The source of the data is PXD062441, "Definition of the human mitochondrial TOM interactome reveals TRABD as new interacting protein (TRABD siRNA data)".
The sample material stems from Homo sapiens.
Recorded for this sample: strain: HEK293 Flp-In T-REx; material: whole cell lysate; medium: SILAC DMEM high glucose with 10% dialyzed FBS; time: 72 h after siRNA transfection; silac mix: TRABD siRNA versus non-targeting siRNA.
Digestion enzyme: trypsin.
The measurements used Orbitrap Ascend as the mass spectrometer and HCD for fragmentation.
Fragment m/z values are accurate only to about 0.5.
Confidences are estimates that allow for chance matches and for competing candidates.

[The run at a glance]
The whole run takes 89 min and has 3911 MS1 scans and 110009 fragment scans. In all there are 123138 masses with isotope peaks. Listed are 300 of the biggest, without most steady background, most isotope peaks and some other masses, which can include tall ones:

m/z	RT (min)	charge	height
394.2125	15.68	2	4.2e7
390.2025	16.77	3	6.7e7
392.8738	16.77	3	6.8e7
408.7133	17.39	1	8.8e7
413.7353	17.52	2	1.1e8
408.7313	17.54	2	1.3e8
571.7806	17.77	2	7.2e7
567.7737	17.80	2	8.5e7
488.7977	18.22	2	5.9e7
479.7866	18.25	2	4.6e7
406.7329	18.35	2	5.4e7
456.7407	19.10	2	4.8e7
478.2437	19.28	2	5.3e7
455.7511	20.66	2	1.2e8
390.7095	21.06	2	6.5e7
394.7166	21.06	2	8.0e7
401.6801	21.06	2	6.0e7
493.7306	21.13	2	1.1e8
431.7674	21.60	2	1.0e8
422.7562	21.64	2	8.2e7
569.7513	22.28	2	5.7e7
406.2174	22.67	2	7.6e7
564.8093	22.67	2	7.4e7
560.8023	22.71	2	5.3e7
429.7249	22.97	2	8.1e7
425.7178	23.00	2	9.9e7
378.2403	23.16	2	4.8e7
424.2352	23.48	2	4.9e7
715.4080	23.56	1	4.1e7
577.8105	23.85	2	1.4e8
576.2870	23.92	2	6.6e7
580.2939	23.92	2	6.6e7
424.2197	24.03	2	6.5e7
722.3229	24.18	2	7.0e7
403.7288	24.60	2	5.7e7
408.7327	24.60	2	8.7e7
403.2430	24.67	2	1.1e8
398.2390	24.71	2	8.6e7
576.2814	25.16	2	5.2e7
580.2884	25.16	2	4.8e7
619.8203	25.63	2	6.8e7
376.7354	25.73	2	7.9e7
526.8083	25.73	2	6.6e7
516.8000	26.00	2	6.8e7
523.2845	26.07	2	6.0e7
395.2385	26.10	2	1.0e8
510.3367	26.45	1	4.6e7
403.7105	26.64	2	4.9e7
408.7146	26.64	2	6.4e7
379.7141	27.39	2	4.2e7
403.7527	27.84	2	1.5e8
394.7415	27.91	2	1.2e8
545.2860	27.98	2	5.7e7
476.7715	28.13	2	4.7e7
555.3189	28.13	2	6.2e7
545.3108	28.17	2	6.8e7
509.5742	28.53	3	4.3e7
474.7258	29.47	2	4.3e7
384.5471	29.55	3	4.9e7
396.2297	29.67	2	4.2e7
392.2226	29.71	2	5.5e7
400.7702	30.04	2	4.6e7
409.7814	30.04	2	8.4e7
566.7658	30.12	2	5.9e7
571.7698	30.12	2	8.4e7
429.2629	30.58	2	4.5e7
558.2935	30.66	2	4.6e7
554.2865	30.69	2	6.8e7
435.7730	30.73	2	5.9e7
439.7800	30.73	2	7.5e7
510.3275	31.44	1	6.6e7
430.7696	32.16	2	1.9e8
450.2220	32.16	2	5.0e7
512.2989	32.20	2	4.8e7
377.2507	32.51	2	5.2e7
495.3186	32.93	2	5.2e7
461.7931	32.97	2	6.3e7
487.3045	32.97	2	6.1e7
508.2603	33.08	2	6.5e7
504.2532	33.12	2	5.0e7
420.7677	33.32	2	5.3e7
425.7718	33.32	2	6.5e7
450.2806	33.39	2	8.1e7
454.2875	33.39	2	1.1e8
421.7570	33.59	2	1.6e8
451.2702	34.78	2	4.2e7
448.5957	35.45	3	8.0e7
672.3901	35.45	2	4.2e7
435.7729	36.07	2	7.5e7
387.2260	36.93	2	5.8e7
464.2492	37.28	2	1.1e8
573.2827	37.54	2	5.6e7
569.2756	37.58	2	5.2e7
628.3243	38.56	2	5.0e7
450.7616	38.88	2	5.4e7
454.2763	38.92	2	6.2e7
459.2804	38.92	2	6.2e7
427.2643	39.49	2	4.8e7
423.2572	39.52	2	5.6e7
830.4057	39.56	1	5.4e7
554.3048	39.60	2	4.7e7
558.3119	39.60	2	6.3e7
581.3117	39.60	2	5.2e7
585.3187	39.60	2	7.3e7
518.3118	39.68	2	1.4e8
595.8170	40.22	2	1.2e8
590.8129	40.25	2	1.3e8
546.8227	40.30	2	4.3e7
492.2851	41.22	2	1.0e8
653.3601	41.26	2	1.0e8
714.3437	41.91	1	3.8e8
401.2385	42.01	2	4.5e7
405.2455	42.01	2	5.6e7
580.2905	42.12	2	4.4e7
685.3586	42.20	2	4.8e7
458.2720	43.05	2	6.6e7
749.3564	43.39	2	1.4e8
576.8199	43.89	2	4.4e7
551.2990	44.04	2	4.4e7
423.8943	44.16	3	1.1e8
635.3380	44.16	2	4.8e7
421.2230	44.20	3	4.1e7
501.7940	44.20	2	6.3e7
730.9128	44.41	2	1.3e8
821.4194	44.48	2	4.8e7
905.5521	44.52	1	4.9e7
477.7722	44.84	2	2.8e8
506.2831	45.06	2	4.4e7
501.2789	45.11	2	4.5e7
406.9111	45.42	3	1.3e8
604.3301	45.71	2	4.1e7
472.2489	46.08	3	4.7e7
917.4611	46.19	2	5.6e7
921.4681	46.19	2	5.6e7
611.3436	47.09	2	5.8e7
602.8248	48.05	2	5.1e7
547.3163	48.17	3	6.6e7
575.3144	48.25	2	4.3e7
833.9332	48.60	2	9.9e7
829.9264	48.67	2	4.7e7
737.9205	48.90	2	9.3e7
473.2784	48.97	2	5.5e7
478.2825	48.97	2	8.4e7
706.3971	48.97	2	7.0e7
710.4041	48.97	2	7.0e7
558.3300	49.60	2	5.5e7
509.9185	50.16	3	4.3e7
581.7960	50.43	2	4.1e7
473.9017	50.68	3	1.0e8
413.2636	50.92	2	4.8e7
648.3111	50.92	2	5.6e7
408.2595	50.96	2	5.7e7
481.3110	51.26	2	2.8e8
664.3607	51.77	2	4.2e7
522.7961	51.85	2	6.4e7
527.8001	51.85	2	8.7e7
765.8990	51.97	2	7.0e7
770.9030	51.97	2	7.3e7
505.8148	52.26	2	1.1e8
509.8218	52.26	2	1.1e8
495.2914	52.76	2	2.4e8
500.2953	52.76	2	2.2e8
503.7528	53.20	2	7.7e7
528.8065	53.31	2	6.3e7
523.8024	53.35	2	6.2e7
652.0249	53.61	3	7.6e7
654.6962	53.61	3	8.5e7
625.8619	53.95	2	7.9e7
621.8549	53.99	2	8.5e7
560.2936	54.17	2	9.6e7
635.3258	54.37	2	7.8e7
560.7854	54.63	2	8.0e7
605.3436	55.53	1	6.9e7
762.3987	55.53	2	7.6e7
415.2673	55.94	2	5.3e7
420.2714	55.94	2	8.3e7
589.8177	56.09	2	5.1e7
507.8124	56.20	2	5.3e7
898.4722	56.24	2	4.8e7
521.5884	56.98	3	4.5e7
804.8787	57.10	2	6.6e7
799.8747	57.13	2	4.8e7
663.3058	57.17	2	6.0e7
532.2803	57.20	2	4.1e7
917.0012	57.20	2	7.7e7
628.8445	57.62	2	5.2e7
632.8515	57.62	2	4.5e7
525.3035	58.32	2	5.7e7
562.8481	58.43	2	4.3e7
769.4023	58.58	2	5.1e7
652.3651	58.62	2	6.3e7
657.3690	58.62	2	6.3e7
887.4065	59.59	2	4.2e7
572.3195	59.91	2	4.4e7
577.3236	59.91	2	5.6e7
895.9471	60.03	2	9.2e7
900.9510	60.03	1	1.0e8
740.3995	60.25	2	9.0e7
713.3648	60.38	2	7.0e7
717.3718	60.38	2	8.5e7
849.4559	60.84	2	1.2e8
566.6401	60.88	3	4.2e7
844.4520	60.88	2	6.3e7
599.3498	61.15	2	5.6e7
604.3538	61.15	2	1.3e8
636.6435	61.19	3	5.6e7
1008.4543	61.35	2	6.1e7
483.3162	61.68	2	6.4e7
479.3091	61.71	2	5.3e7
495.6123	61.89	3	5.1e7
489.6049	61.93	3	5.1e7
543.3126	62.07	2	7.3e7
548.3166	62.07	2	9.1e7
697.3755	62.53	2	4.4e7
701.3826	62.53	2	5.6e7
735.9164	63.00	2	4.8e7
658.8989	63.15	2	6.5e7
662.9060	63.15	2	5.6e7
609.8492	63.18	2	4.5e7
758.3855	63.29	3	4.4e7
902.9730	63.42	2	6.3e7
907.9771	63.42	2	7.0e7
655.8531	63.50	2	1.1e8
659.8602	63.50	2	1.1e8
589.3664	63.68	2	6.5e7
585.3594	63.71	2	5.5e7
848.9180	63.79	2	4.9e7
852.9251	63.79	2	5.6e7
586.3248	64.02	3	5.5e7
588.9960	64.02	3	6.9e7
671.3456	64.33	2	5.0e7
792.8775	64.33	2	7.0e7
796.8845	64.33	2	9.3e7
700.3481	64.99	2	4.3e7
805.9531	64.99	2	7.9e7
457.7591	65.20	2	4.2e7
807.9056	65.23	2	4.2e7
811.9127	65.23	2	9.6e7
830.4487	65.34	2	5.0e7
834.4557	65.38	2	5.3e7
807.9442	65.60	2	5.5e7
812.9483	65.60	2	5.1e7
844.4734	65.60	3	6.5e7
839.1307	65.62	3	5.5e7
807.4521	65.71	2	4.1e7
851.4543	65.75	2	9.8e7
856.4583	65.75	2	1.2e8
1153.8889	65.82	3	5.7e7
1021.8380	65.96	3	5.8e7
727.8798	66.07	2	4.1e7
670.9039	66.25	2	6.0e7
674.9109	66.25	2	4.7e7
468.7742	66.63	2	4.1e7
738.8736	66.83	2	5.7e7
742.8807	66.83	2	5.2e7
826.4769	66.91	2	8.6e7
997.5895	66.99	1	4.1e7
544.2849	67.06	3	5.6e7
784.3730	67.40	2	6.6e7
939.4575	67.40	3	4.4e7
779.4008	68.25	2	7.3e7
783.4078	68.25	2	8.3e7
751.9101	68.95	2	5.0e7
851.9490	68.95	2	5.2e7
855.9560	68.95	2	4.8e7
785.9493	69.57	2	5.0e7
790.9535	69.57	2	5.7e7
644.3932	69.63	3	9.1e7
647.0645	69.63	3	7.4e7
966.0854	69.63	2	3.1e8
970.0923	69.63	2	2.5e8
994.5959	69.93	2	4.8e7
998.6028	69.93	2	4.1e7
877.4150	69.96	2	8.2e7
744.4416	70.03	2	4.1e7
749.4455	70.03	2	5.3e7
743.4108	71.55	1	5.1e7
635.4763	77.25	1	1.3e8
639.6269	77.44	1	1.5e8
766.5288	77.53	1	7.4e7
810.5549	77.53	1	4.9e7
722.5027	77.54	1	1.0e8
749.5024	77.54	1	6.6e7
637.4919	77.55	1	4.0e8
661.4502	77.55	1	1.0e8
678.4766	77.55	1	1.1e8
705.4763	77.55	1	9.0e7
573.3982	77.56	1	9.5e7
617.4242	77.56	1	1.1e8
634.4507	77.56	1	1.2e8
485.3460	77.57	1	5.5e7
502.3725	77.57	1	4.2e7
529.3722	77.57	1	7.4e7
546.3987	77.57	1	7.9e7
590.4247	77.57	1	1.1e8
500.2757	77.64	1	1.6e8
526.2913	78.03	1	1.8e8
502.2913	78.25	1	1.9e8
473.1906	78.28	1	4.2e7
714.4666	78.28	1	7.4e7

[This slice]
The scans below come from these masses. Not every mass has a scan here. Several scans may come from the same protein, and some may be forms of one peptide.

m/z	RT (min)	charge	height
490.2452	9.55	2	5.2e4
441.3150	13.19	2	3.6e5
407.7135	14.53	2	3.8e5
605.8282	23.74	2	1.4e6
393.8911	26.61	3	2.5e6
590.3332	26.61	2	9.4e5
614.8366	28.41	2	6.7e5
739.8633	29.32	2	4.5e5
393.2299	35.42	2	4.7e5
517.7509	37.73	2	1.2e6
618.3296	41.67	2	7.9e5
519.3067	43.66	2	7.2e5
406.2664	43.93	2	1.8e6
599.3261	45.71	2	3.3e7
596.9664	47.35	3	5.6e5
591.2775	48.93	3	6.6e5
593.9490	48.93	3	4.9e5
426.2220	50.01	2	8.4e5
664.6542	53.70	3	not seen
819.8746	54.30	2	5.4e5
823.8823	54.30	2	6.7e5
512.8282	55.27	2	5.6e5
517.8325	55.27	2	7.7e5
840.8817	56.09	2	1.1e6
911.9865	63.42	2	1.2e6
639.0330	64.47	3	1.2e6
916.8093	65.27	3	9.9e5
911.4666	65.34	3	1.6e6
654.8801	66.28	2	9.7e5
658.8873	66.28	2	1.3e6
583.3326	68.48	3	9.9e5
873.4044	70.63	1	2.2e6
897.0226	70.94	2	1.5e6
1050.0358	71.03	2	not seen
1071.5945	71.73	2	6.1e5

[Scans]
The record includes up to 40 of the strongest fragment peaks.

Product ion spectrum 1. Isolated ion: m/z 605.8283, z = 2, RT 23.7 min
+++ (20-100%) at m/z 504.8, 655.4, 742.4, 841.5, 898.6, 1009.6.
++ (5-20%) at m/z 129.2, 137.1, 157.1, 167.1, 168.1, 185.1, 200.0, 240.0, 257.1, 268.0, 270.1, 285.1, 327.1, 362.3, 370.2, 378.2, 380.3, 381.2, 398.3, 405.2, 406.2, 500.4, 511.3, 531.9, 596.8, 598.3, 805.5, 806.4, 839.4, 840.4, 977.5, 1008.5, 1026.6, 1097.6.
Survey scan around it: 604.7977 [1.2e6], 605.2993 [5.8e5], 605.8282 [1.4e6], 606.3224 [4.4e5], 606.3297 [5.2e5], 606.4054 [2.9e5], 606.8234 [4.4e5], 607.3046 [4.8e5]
Call: IAQGVSGSIQDK(+8.01) (0.99)
Fragment matches:
137.1  y1-H2O
157.1  a2
185.1  b2
270.1  y2
285.1  a3
370.2  b4
381.2  y3-NH3
398.3  y3
504.8  y10-H2O²⁺
511.3  y4
596.8  precursor-H2O²⁺
598.3  y5
655.4  y6
742.4  y7
841.5  y8
898.6  y9
1008.5  y10-H2O
1009.6  y10-NH3
1026.6  y10
1097.6  y11

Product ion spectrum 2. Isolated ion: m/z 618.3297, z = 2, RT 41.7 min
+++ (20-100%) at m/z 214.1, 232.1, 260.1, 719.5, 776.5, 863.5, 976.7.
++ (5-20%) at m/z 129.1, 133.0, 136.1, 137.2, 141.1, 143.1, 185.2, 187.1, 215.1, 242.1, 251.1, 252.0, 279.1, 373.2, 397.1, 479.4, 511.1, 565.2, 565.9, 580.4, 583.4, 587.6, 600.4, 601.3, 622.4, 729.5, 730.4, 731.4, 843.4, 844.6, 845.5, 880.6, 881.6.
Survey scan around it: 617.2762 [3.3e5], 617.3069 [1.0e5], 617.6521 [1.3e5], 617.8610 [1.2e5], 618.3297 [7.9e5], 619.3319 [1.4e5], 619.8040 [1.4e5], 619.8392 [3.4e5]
Call: C(+57.02)VLSGPPQLEK(+8.01) (0.99)
Fragment matches:
137.2  y1-H2O
232.1  a2
242.1  b2-H2O
260.1  b2
373.2  b3
397.1  y3
622.4  y5
719.5  y6
776.5  y7
845.5  y8-H2O
863.5  y8
976.7  y9

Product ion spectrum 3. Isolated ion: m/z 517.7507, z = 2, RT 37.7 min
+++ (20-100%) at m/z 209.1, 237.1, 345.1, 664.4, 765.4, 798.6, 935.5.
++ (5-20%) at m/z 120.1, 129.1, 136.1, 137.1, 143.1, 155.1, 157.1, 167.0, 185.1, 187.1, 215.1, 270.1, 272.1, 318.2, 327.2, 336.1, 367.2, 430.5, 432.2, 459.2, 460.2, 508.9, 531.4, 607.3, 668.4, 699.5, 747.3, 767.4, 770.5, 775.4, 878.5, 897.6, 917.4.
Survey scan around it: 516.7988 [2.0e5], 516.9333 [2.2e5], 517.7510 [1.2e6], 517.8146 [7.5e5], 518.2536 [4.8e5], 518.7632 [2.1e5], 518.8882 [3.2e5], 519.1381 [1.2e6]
Call: VGLTGFDC(+57.02)R(+10.01) (0.99)
Fragment matches:
120.1  imm. F
129.1  a2
157.1  b2
167.0  y1-H2O
185.1  y1
270.1  b3
327.2  y2-H2O
345.1  y2
508.9  precursor-H2O²⁺
607.3  y4
664.4  y5
747.3  y6-H2O
765.4  y6
878.5  y7
917.4  y8-H2O
935.5  y8

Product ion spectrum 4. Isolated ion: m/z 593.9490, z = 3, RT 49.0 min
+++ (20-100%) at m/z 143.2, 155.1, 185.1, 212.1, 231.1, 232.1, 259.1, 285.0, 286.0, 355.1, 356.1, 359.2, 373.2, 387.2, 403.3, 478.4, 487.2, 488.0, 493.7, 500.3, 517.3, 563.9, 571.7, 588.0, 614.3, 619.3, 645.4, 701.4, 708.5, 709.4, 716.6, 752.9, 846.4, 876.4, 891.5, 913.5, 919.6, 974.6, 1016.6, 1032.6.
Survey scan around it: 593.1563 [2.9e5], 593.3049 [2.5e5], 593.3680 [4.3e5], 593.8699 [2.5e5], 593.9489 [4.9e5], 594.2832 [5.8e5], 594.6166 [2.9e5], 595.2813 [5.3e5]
Call: QFNYTHIC(+57.02)AGASAFGK(+8.01) (0.99)
Fragment matches:
155.1  y1
212.1  y2
259.1  b2-NH3 or y5²⁺
359.2  y3
517.3  y5
563.9  y11²⁺
614.3  y12²⁺
645.4  y7
716.6  y8
752.9  y14²⁺
876.4  y9

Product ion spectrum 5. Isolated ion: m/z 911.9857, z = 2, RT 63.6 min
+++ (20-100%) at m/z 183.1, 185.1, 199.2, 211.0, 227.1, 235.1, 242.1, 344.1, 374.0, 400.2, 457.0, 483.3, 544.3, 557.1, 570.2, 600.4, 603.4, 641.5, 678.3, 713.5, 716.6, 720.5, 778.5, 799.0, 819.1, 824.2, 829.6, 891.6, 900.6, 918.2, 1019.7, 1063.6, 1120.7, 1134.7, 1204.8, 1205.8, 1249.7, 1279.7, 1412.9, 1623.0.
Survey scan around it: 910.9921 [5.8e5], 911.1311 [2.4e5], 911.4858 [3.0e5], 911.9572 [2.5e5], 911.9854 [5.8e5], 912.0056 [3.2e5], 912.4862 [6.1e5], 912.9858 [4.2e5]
Call: LLYDLADQLHAAVGASR(+10.01) (0.99)
Fragment matches:
185.1  y1
199.2  a2
227.1  b2
400.2  y4
570.2  y6
600.4  b5-H2O
603.4  y12²⁺
641.5  y7
778.5  y8
799.0  y15²⁺
891.6  y9
1019.7  y10
1134.7  y11
1205.8  y12

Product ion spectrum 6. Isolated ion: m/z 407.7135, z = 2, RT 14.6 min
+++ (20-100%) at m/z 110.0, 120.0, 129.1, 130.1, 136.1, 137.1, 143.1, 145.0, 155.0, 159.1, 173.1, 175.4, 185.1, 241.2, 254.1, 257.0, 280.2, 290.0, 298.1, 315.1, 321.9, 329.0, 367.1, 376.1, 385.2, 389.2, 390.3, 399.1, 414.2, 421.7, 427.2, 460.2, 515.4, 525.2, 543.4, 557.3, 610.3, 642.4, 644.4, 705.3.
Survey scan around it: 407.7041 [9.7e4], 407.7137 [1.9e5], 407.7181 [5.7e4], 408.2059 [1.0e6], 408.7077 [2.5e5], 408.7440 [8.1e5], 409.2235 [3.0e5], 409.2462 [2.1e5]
Call: ATVEC(+57.02)VK(+8.01) (0.99)
Fragment matches:
137.1  y1-H2O
145.0  a2
155.0  y1
173.1  b2
254.1  y2 or b3-H2O
321.9  y5²⁺
399.1  precursor-H2O²⁺
414.2  y3
543.4  y4
642.4  y5

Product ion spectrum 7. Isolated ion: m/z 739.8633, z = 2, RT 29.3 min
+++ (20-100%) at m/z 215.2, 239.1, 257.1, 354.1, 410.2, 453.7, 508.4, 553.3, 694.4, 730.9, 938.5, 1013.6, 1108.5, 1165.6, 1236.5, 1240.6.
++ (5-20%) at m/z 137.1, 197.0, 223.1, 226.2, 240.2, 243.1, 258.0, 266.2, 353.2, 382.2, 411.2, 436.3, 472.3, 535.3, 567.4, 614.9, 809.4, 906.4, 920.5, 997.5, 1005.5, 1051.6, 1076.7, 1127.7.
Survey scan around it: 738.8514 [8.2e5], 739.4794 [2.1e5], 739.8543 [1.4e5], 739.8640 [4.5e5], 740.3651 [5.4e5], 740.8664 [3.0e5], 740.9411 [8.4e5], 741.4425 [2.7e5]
Call: ELAGGLEDGEPQQK(+8.01) (0.99)
Fragment matches:
137.1  y1-H2O
215.2  a2
226.2  b2-NH3
243.1  b2
266.2  y2-NH3
353.2  b4-H2O
410.2  b5-H2O
508.4  y4
694.4  y6
730.9  precursor-H2O²⁺
809.4  y7
920.5  y8-H2O
938.5  y8
1051.6  y9
1108.5  y10
1165.6  y11
1236.5  y12

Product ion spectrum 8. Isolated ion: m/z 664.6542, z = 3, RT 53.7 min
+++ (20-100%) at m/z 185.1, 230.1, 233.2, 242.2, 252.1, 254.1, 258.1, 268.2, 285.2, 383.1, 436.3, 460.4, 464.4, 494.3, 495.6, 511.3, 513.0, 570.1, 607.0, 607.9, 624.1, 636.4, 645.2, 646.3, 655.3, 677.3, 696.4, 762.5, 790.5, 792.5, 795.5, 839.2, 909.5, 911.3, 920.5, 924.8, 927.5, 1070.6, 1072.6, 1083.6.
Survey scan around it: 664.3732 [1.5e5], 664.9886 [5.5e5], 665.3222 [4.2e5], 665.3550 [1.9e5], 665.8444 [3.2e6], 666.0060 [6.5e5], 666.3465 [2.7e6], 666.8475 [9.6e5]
Call: LFFHC(+57.02)SQYNGNLQDLK(+8.01) (0.99)
Fragment matches:
233.2  a2
268.2  y2
383.1  y3
511.3  y4
795.5  y7
909.5  y8
920.5  b7
1072.6  y9

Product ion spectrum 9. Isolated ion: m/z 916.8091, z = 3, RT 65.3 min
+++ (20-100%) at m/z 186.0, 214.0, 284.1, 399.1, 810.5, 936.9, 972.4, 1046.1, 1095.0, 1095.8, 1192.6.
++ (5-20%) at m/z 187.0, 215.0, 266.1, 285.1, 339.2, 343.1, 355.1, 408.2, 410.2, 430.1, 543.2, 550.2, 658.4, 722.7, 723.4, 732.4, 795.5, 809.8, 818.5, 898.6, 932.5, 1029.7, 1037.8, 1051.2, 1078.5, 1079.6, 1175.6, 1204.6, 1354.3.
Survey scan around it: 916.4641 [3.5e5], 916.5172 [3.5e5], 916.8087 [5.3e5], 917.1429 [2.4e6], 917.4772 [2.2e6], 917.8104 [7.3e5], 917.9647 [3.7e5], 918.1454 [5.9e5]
Call: LGNNC(+57.02)VFAPADVTSEK(+8.01)DVQTALALAK(+8.01) (0.90)
Fragment matches:
339.2  y3
399.1  b4
410.2  y4
658.4  b6
795.5  y15²⁺
936.9  y18²⁺
972.4  y19²⁺
1037.8  y10 or y20-NH3²⁺
1046.1  y20²⁺
1095.8  y21²⁺
1175.6  y22²⁺

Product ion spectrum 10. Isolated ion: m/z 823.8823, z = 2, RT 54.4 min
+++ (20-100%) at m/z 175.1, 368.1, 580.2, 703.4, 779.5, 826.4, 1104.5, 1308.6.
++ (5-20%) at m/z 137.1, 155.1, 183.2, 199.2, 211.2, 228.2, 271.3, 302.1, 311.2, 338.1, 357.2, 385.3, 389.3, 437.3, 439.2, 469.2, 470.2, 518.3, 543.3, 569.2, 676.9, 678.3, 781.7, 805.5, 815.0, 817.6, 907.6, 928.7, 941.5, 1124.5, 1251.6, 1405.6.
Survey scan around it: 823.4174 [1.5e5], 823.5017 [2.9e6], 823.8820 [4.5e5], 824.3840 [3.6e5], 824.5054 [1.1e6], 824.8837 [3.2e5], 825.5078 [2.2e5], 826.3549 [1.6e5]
Call: AGLPGFYDPC(+57.02)VGEEK(+8.01) (0.99)
Fragment matches:
137.1  y1-H2O
155.1  y1
311.2  a4
368.1  a5
470.2  y4
543.3  b6
569.2  y5
678.3  a7
703.4  y12²⁺
779.5  y14-H2O²⁺
815.0  precursor-H2O²⁺
826.4  y7
941.5  y8
1104.5  y9
1251.6  y10
1308.6  y11
1405.6  y12

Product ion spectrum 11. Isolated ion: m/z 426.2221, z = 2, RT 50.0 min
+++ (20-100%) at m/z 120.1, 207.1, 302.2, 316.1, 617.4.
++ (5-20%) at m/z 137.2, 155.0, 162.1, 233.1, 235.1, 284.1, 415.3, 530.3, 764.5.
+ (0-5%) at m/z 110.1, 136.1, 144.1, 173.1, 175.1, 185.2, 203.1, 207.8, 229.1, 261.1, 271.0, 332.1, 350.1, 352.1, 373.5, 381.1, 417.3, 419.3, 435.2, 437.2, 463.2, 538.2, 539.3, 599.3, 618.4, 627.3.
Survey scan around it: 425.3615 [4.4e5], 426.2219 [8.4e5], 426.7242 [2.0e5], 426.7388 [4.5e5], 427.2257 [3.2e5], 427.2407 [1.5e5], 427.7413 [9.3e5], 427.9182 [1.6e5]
Call: SFSDLFK(+8.01) (0.99)
Fragment matches:
120.1  imm. F
137.2  y1-H2O
155.0  y1
207.1  a2
235.1  b2
284.1  y2-H2O
302.2  y2
415.3  y3
417.3  precursor-H2O²⁺
419.3  b4-H2O
437.2  b4
530.3  y4
599.3  y5-H2O
617.4  y5
618.4  y5+i
764.5  y6

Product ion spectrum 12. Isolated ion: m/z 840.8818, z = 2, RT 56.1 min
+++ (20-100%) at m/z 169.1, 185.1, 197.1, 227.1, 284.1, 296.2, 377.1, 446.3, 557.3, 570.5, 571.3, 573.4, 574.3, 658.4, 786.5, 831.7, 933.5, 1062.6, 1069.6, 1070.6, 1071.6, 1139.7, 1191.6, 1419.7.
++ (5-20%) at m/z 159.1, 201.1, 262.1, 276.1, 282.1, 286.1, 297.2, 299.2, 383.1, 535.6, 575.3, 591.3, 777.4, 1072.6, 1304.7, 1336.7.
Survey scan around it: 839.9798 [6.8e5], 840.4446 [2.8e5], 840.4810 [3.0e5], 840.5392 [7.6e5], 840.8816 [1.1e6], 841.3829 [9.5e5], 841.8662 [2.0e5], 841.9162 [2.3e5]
Call: TC(+57.02)DLEEFQTC(+57.02)LVR(+10.01) (0.99)
Fragment matches:
185.1  y1
262.1  b2
284.1  y2
377.1  b3
557.3  y4
591.3  a5
658.4  y5
786.5  y6
831.7  precursor-H2O²⁺
933.5  y7
1062.6  y8
1191.6  y9
1304.7  y10
1419.7  y11

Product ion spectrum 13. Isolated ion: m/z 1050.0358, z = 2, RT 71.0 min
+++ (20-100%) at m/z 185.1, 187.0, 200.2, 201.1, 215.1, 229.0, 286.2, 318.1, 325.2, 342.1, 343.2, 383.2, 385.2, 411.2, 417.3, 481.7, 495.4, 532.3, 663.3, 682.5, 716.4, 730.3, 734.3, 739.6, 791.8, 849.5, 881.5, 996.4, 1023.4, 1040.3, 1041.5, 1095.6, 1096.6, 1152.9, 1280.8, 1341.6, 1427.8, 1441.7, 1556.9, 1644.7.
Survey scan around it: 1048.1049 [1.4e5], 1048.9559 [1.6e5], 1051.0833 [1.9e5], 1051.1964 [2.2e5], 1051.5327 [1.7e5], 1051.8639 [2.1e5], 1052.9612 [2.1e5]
Call: GWGELEFGAGDLQGPLFGLK(+8.01) (0.90)
Fragment matches:
325.2  y3
682.5  y6
739.6  y7
1095.6  y10
1152.9  y11
1280.8  y13
1427.8  y14
1556.9  y15

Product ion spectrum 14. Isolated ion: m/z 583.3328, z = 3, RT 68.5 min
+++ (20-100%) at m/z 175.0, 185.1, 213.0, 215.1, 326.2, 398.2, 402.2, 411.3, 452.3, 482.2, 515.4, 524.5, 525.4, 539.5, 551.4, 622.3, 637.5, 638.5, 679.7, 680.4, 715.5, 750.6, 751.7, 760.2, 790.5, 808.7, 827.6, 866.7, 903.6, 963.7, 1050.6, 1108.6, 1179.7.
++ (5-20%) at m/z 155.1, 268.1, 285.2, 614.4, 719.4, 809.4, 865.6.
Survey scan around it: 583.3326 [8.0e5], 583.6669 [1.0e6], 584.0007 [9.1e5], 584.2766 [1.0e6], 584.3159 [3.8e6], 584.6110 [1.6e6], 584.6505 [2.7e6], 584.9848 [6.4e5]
Call: ELLFHPALFEVPSLK(+8.01) (0.99)
Fragment matches:
155.1  y1
215.1  a2
268.1  y2
452.3  y4
551.4  y5
614.4  y11-H2O²⁺
622.3  b5-H2O
680.4  y6
719.4  b6-H2O
790.5  b7-H2O
827.6  y7
1050.6  b9-H2O
1108.6  y10
1179.7  b10-H2O

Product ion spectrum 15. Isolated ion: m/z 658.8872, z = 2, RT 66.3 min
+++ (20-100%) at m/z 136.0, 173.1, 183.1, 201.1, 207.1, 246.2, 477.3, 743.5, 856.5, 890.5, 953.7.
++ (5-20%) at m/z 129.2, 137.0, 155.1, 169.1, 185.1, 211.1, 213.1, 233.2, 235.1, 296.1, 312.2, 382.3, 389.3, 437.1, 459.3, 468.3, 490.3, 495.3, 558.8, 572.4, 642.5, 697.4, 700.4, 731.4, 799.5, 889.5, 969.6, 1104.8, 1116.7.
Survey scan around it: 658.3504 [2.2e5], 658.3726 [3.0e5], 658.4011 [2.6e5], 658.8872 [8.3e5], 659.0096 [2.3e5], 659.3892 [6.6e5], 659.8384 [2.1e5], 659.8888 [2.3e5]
Call: SLYPLTFIQVK(+8.01) (0.99)
Fragment matches:
136.0  imm. Y
155.1  y1
173.1  a2
183.1  b2-H2O
201.1  b2
382.3  y3
477.3  y8²⁺ or y4-H2O
495.3  y4
558.8  y9²⁺
642.5  y5
743.5  y6
856.5  y7
953.7  y8
1116.7  y9

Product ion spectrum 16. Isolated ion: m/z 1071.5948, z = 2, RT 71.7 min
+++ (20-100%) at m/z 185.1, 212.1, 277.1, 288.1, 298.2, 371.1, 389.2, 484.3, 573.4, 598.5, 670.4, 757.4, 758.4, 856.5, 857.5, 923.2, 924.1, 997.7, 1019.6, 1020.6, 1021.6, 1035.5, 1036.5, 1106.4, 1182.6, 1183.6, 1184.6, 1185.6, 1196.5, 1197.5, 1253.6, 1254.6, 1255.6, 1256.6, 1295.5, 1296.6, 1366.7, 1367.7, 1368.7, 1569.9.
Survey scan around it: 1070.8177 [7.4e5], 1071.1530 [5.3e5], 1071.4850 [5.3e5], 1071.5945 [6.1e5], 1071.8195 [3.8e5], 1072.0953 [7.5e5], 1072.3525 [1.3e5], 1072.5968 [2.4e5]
Call: (+57.02)-VMTIAPGLFGTPLLTSLPEK (0.40) / none of these (0.60)
Fragment matches:
288.1  b2
371.1  b3-H2O
389.2  b3
484.3  b4-H2O
573.4  y5 or b5
670.4  b6
997.7  y9
1569.9  y15

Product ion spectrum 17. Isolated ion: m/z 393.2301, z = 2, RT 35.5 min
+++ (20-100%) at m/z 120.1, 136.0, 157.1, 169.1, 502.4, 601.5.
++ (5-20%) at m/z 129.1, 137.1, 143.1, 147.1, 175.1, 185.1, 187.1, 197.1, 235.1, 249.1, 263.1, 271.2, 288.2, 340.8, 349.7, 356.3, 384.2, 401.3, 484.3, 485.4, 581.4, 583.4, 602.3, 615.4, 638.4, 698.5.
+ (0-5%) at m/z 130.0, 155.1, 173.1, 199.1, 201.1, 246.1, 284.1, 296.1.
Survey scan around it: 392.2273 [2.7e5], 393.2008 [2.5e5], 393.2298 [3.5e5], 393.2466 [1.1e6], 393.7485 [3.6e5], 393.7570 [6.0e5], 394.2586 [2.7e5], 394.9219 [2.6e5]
Call: FGPSLVR(+10.01) (0.85) / none of these (0.15)
Fragment matches:
185.1  y1
187.1  b2-H2O
384.2  precursor-H2O²⁺
484.3  y4
502.4  b5
581.4  y5
583.4  b6-H2O
601.5  b6
602.3  b6+i
638.4  y6

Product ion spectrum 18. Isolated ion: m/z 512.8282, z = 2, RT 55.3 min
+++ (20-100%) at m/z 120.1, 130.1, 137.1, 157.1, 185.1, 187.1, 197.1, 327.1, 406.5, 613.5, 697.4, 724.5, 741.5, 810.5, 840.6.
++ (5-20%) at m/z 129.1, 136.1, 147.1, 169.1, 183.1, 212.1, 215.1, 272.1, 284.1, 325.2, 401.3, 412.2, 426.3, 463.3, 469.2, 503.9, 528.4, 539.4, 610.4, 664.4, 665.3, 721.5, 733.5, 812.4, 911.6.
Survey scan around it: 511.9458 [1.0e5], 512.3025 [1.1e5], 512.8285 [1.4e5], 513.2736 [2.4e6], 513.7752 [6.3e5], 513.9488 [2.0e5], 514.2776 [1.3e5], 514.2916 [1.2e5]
Call: SPVQVILLR (0.99)
Fragment matches:
157.1  a2 or y1-H2O
185.1  b2
284.1  b3
401.3  y3
412.2  b4
503.9  precursor-H2O²⁺
613.5  y5
724.5  y6-NH3
741.5  y6
840.6  y7

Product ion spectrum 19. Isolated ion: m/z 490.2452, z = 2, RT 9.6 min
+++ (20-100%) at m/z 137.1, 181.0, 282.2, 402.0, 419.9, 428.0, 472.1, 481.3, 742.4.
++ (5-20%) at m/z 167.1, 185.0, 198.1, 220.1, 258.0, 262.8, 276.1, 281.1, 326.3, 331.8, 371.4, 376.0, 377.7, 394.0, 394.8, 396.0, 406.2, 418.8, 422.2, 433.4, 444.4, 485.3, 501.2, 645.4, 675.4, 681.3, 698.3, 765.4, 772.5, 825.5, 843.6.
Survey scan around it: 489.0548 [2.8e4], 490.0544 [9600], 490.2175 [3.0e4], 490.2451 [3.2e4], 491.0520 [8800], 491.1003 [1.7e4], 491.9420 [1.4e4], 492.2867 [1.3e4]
Call: K(+8.01)TPC(+57.02)GEGSK(+8.01) (0.99)
Fragment matches:
137.1  y1-H2O
220.1  b2-H2O
282.2  y3-NH3
422.2  y8²⁺
481.3  precursor-H2O²⁺
485.3  y5
645.4  y6
681.3  b6
742.4  y7
825.5  b8

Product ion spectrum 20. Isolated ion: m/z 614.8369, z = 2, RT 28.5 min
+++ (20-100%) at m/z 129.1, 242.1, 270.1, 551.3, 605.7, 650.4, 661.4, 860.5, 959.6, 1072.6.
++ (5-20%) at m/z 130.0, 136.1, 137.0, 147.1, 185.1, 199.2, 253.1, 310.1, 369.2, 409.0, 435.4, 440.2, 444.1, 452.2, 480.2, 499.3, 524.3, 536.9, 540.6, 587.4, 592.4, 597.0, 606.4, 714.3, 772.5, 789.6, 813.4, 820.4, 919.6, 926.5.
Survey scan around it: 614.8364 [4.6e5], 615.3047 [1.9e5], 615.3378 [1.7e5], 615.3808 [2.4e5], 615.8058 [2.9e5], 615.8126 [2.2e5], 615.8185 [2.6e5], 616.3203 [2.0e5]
Call: (+57.02)-VLVAQHDVYK (0.65) / none of these (0.35)
Fragment matches:
129.1  a1
136.1  imm. Y
147.1  y1
242.1  a2
270.1  b2
310.1  y2
369.2  b3
409.0  y3
440.2  b4
480.2  y8²⁺
524.3  y4
536.9  y9²⁺
551.3  b5-NH3
605.7  precursor-H2O²⁺
661.4  y5
789.6  y6
820.4  b7
860.5  y7
919.6  b8
959.6  y8
1072.6  y9

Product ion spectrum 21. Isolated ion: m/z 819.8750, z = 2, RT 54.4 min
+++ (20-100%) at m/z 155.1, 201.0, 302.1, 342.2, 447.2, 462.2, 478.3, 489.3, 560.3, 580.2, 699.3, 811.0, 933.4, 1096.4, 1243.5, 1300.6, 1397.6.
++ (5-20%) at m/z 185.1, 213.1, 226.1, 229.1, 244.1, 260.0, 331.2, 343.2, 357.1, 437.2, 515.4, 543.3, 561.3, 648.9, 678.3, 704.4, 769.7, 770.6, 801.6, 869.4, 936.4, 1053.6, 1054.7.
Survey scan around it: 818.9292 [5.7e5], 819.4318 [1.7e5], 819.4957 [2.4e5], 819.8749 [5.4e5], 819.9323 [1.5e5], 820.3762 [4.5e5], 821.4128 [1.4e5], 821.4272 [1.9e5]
Compared with scan 10, the neutral mass is about 8.01 Da lighter. Recurring here: scan 10's b6. Shifted by that mass: scan 10's y4 to 462.2, y5 to 561.3, y8 to 933.4, y9 to 1096.4, y10 to 1243.5.
Call: AGLPGFYDPC(+57.02)VGEEK (0.99)
Fragment matches:
462.2  y4
543.3  b6
561.3  y5
699.3  y12²⁺
811.0  precursor-H2O²⁺
933.4  y8
1096.4  y9
1243.5  y10
1300.6  y11
1397.6  y12

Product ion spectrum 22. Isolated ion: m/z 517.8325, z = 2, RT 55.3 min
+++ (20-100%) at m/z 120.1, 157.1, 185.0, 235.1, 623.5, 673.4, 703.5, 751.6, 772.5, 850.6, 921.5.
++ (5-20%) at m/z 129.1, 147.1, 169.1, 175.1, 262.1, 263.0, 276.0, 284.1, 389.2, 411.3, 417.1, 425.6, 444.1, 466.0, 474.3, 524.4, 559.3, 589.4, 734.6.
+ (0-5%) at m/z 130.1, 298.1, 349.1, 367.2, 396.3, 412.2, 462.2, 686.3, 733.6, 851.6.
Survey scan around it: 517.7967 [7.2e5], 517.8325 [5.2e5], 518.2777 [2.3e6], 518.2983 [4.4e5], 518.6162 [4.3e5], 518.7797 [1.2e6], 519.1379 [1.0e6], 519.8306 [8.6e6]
Against scan 18, this peptide measures about 10.01 Da heavier. Shared peaks include that scan's b3 and b4. Moved by the same mass: that scan's y3 to 411.3, y5 to 623.5, y6 to 751.6, y7 to 850.6.
Call: SPVQVILLR(+10.01) (0.99)
Fragment matches:
157.1  a2
185.0  b2 or y1
284.1  b3
411.3  y3
412.2  b4
474.3  y8²⁺
524.4  y4
623.5  y5
733.6  y6-H2O
751.6  y6
850.6  y7
851.6  y7+i

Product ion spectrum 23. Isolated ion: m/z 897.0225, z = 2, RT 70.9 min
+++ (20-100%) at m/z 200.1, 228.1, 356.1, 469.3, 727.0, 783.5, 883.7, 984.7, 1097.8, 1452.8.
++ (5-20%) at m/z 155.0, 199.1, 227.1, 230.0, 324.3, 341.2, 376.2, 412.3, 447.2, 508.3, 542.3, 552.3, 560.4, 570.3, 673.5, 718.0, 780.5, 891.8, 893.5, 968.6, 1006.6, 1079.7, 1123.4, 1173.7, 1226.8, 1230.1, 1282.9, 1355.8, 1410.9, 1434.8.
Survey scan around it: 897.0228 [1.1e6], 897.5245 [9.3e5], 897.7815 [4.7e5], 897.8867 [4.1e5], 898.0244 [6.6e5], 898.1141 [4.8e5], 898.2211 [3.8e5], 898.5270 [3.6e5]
Call: (+57.02)-GLLPEELTPLILATQK (0.65) / none of these (0.35)
Fragment matches:
200.1  a2
228.1  b2
324.3  b3-NH3
341.2  b3
376.2  y3
447.2  y4
542.3  y5-H2O
560.4  y5
673.5  y6
718.0  y13-H2O²⁺
727.0  y13²⁺
783.5  y14²⁺
883.7  y8
984.7  y9
1079.7  y10-H2O
1097.8  y10
1226.8  y11
1355.8  y12
1434.8  y13-H2O
1452.8  y13

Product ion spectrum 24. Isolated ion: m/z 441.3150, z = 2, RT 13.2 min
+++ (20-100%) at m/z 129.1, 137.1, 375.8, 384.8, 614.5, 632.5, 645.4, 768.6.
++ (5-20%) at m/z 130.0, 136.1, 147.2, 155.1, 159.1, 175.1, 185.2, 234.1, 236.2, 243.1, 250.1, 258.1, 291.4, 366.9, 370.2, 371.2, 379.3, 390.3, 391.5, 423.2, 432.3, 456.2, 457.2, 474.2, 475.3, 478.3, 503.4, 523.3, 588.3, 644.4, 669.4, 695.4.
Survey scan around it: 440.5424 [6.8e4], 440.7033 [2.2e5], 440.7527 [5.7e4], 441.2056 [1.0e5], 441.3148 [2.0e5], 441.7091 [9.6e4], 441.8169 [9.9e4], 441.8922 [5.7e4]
Call: K(+8.01)IEVLK(+8.01)K(+8.01) (0.45) / K(+8.01)LEVLK(+8.01)K(+8.01) (0.45) / IK(+8.01)EVLK(+8.01)K(+8.01) (0.10)
Fragment matches under the best match:
137.1  y1-H2O
155.1  y1
250.1  b2
291.4  y2
379.3  b3
432.3  precursor-H2O²⁺
478.3  b4
503.4  y4
614.5  y5-H2O
632.5  y5

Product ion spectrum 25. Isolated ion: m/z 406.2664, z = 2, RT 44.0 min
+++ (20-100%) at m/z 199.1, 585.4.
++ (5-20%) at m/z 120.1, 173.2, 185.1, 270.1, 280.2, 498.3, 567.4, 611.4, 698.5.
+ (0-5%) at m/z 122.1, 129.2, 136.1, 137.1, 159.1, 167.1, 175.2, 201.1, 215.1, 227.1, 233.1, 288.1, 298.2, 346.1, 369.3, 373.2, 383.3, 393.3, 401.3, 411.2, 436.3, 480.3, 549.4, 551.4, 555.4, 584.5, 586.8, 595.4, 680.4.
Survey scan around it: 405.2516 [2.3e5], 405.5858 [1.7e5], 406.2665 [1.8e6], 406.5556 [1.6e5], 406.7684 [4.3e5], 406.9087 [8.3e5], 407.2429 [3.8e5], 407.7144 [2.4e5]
Call: LISSLLR(+10.01) (0.95)
Fragment matches:
167.1  y1-H2O
185.1  y1
199.1  a2
227.1  b2
280.2  y2-H2O
298.2  y2
393.3  y3-H2O
401.3  b4
411.2  y3
480.3  y4-H2O
498.3  y4
567.4  y5-H2O
585.4  y5
680.4  y6-H2O
698.5  y6

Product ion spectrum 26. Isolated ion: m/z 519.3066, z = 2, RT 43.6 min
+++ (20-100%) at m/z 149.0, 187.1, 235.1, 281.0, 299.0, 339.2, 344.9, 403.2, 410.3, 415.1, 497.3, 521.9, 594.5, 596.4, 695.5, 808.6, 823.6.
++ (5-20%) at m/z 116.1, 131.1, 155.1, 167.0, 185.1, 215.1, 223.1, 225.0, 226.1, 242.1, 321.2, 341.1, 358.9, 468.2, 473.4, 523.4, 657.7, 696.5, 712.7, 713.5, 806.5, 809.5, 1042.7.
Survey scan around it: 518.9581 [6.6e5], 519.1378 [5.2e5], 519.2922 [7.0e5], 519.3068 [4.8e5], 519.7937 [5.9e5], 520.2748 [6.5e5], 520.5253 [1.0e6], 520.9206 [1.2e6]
Call: DVQTALALAK(+8.01) (0.99)
Fragment matches:
155.1  y1
187.1  a2
215.1  b2
339.2  y3
410.3  y4
497.3  b5-H2O
523.4  y5
594.5  y6
695.5  y7
696.5  y7+i
806.5  y8-NH3
823.6  y8

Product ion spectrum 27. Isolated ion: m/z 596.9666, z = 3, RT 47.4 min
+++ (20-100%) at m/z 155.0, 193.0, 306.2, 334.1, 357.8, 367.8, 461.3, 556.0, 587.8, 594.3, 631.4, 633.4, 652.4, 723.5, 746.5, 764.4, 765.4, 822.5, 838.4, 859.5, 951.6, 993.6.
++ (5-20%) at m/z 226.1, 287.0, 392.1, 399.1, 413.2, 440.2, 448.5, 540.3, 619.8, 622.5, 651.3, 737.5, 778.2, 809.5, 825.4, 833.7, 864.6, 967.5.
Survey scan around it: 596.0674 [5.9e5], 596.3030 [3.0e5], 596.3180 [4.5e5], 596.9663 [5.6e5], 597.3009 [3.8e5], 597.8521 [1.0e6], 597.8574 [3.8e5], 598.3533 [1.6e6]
Call: LC(+57.02)R(+10.01)PC(+57.02)QAAVEYYIK(+8.01) (0.99)
Fragment matches:
155.0  y1
413.2  b6²⁺ or y3-H2O
440.2  b3
594.3  y4
723.5  y5
822.5  y6
825.4  b6
838.4  y13²⁺
967.5  b8

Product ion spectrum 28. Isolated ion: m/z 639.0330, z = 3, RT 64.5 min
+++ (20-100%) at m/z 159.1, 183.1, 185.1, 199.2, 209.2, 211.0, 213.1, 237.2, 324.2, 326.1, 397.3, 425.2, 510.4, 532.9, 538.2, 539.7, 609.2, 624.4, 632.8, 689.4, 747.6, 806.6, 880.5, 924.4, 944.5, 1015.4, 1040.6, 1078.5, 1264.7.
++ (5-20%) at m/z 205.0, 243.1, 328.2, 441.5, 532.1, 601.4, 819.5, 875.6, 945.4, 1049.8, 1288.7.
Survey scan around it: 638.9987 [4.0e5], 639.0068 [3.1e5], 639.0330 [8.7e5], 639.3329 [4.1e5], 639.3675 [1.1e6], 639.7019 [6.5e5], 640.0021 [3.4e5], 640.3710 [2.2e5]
Call: FGVPIIADGGIQTVGHVVK(+8.01) (0.60) / none of these (0.40)
Fragment matches:
205.0  b2
237.2  y2-NH3
538.2  y16³⁺
747.6  y7
806.6  y16²⁺
875.6  y8
1040.6  b11
1288.7  y13

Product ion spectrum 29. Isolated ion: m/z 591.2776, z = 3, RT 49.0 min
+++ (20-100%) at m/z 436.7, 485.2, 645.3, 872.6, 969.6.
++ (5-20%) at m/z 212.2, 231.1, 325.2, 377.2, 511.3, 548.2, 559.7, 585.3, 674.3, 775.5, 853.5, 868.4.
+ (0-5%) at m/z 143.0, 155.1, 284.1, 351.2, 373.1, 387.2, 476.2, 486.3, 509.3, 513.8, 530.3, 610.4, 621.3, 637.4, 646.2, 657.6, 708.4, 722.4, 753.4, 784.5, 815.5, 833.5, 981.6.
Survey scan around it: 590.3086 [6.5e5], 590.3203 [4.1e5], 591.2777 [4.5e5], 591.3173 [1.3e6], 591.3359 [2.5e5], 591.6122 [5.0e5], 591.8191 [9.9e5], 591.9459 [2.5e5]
Against scan 4, this peptide measures about 8.01 Da lighter. Moved by the same mass, divided by the ion's charge: scan 4's y3 to 351.2, y5 to 509.3, y8 to 708.4, y9 to 868.4, y12²⁺ to 610.4.
Call: QFNYTHIC(+57.02)AGASAFGK (0.90)
Fragment matches:
351.2  y3
373.1  b3-NH3
509.3  y5
610.4  y12²⁺
708.4  y8
868.4  y9
981.6  y10

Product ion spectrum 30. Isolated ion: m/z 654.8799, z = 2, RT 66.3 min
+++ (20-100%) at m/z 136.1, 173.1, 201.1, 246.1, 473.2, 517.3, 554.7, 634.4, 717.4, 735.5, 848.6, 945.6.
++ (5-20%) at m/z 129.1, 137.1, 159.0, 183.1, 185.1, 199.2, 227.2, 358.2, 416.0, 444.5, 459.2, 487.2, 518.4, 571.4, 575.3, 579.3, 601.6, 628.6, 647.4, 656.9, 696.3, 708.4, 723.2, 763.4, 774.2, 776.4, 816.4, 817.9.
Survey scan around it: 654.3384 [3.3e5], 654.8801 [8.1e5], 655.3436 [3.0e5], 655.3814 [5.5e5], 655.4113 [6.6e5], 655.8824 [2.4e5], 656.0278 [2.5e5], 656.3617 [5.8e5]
Relative to scan 15, this peptide measures about 8.01 Da lighter. The peaks in common include that scan's b2. Shifted by that mass: that scan's y4 to 487.2, y5 to 634.4, y6 to 735.5, y7 to 848.6, y8 to 945.6.
Call: SLYPLTFIQVK (0.99)
Fragment matches:
129.1  y1-H2O
136.1  imm. Y
173.1  a2
183.1  b2-H2O
201.1  b2
246.1  y2
473.2  y8²⁺
487.2  y4
634.4  y5
647.4  a6
717.4  y6-H2O
735.5  y6
848.6  y7
945.6  y8

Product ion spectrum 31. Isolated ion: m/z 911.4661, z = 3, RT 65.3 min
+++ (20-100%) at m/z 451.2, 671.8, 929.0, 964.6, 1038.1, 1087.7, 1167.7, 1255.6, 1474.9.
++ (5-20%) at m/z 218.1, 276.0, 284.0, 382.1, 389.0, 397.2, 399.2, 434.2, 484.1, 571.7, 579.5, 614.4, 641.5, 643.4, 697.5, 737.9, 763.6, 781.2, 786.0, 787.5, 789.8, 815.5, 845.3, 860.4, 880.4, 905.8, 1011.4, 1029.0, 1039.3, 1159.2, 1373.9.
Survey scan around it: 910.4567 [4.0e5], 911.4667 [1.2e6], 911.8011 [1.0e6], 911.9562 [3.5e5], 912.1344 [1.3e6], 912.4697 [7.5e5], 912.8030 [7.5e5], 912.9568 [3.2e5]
Relative to scan 9, the neutral mass is about 16.03 Da lighter. Recurring here: scan 9's b4. Moved by the same mass, divided by the ion's charge: that scan's y18²⁺ to 929.0, y19²⁺ to 964.6, y20²⁺ to 1038.1, y21²⁺ to 1087.7, y22²⁺ to 1167.7.
Call: LGNNC(+57.02)VFAPADVTSEKDVQTALALAK (0.99)
Fragment matches:
218.1  y2
382.1  b4-NH3
399.2  b4
579.5  y11²⁺
737.9  y14²⁺
787.5  y15²⁺ or b7-H2O
815.5  y8
845.3  y16²⁺
880.4  y17²⁺
905.8  precursor-H2O³⁺
929.0  y18²⁺
964.6  y19²⁺
1038.1  y20²⁺
1087.7  y21²⁺
1167.7  y22²⁺
1373.9  y13
1474.9  y14

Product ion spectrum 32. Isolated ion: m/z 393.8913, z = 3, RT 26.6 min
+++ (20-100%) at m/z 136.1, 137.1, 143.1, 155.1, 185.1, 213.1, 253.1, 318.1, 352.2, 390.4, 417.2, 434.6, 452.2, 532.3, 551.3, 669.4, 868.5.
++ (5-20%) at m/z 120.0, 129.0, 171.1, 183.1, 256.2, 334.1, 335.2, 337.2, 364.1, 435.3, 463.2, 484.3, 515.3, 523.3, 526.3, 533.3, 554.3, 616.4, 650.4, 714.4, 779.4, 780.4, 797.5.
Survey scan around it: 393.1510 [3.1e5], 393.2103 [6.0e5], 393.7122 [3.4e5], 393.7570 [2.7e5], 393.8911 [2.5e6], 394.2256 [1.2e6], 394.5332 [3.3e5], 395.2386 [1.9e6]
Call: VLVAQHDVYK(+8.01) (0.99)
Fragment matches:
136.1  imm. Y
137.1  y1-H2O
155.1  y1
185.1  a2
213.1  b2
256.2  b5²⁺
318.1  y2
417.2  y3
434.6  y7²⁺
484.3  y8²⁺
515.3  y4-NH3
532.3  y4
533.3  y4+i
669.4  y5
780.4  y6-NH3
797.5  y6
868.5  y7

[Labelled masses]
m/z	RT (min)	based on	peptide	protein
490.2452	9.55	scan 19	K(+8.01)TPC(+57.02)GEGSK(+8.01)	RPS20
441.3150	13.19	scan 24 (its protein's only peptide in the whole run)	K(+8.01)IEVLK(+8.01)K(+8.01) (I or L uncertain)	TBRG1 (or a close relative) (rests on one peptide)
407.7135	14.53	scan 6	ATVEC(+57.02)VK(+8.01)	CSDE1
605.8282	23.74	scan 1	IAQGVSGSIQDK(+8.01)	IMPDH1
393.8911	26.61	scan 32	VLVAQHDVYK(+8.01)	ETFA
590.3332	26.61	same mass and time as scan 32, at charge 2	VLVAQHDVYK(+8.01)	ETFA
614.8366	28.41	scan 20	(+57.02)-VLVAQHDVYK (uncertain)	ETFA, if the peptide is right
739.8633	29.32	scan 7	ELAGGLEDGEPQQK(+8.01)	ELAC2
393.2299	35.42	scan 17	FGPSLVR(+10.01)	TMEM201
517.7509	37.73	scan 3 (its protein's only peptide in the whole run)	VGLTGFDC(+57.02)R(+10.01)	ZFAND5 (rests on one peptide)
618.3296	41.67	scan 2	C(+57.02)VLSGPPQLEK(+8.01)	ELAC2
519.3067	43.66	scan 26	DVQTALALAK(+8.01)	HSD17B10
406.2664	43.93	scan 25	LISSLLR(+10.01)	ELAC2 (or a close relative)
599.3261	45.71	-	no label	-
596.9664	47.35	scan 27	LC(+57.02)R(+10.01)PC(+57.02)QAAVEYYIK(+8.01)	TMEM201
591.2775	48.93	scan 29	QFNYTHIC(+57.02)AGASAFGK	ETFA
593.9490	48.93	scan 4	QFNYTHIC(+57.02)AGASAFGK(+8.01)	ETFA
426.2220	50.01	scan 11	SFSDLFK(+8.01)	TACC3
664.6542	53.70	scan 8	LFFHC(+57.02)SQYNGNLQDLK(+8.01)	CSDE1
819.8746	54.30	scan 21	AGLPGFYDPC(+57.02)VGEEK	DNAJC11
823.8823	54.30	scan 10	AGLPGFYDPC(+57.02)VGEEK(+8.01)	DNAJC11
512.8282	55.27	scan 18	SPVQVILLR	TMEM201
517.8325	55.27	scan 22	SPVQVILLR(+10.01)	TMEM201
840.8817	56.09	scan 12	TC(+57.02)DLEEFQTC(+57.02)LVR(+10.01)	ELAC2
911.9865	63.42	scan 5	LLYDLADQLHAAVGASR(+10.01)	ETFA
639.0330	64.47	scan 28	FGVPIIADGGIQTVGHVVK(+8.01) (uncertain)	IMPDH1, if the peptide is right
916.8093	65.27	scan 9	LGNNC(+57.02)VFAPADVTSEK(+8.01)DVQTALALAK(+8.01)	HSD17B10
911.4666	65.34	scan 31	LGNNC(+57.02)VFAPADVTSEKDVQTALALAK	HSD17B10
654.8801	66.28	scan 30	SLYPLTFIQVK	GLB1
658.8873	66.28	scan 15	SLYPLTFIQVK(+8.01)	GLB1
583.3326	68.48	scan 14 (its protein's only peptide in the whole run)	ELLFHPALFEVPSLK(+8.01)	NRBP1 (rests on one peptide)
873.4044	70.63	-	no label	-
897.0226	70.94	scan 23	(+57.02)-GLLPEELTPLILATQK (uncertain)	ETFA, if the peptide is right
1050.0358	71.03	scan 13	GWGELEFGAGDLQGPLFGLK(+8.01)	DNAJC11
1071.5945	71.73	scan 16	(+57.02)-VMTIAPGLFGTPLLTSLPEK (only a guess)	HSD17B10, if the peptide is right

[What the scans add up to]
- Scans 2, 7, 12 and 25: 4 peptides of Zinc phosphodiesterase ELAC protein 2 (ELAC2, Q9BQ52). These scans cover residues 136-146, 624-643 and 798-811 of its 826 residues. 1 of the peptides could also come from a close relative.
- Scans 4, 5, 29 and 32: 3 peptides of Electron transfer flavoprotein subunit alpha, mitochondrial (ETFA, P13804). These scans cover residues 76-85, 102-117 and 233-249 of its 333 residues. Scans 20 and 23 may belong here too.
- Scans 6 and 8: 2 peptides of Cold shock domain-containing protein E1 (CSDE1, O75534). These scans cover residues 49-64 and 676-682 of its 798 residues.
- Scans 9, 26 and 31: 2 peptides of 3-hydroxyacyl-CoA dehydrogenase type-2 (HSD17B10, Q99714). These scans cover residues 54-79 of its 261 residues. Scan 16 may belong here too.
- Scans 10, 13 and 21: 2 peptides of DnaJ homolog subfamily C member 11 (DNAJC11, Q9NVH1). These scans cover residues 207-226 and 509-523 of its 559 residues.
- Scans 17, 18, 22 and 27: 3 peptides of Transmembrane protein 201 (TMEM201, Q5SNT2). These scans cover residues 163-176, 210-218 and 637-643 of its 666 residues.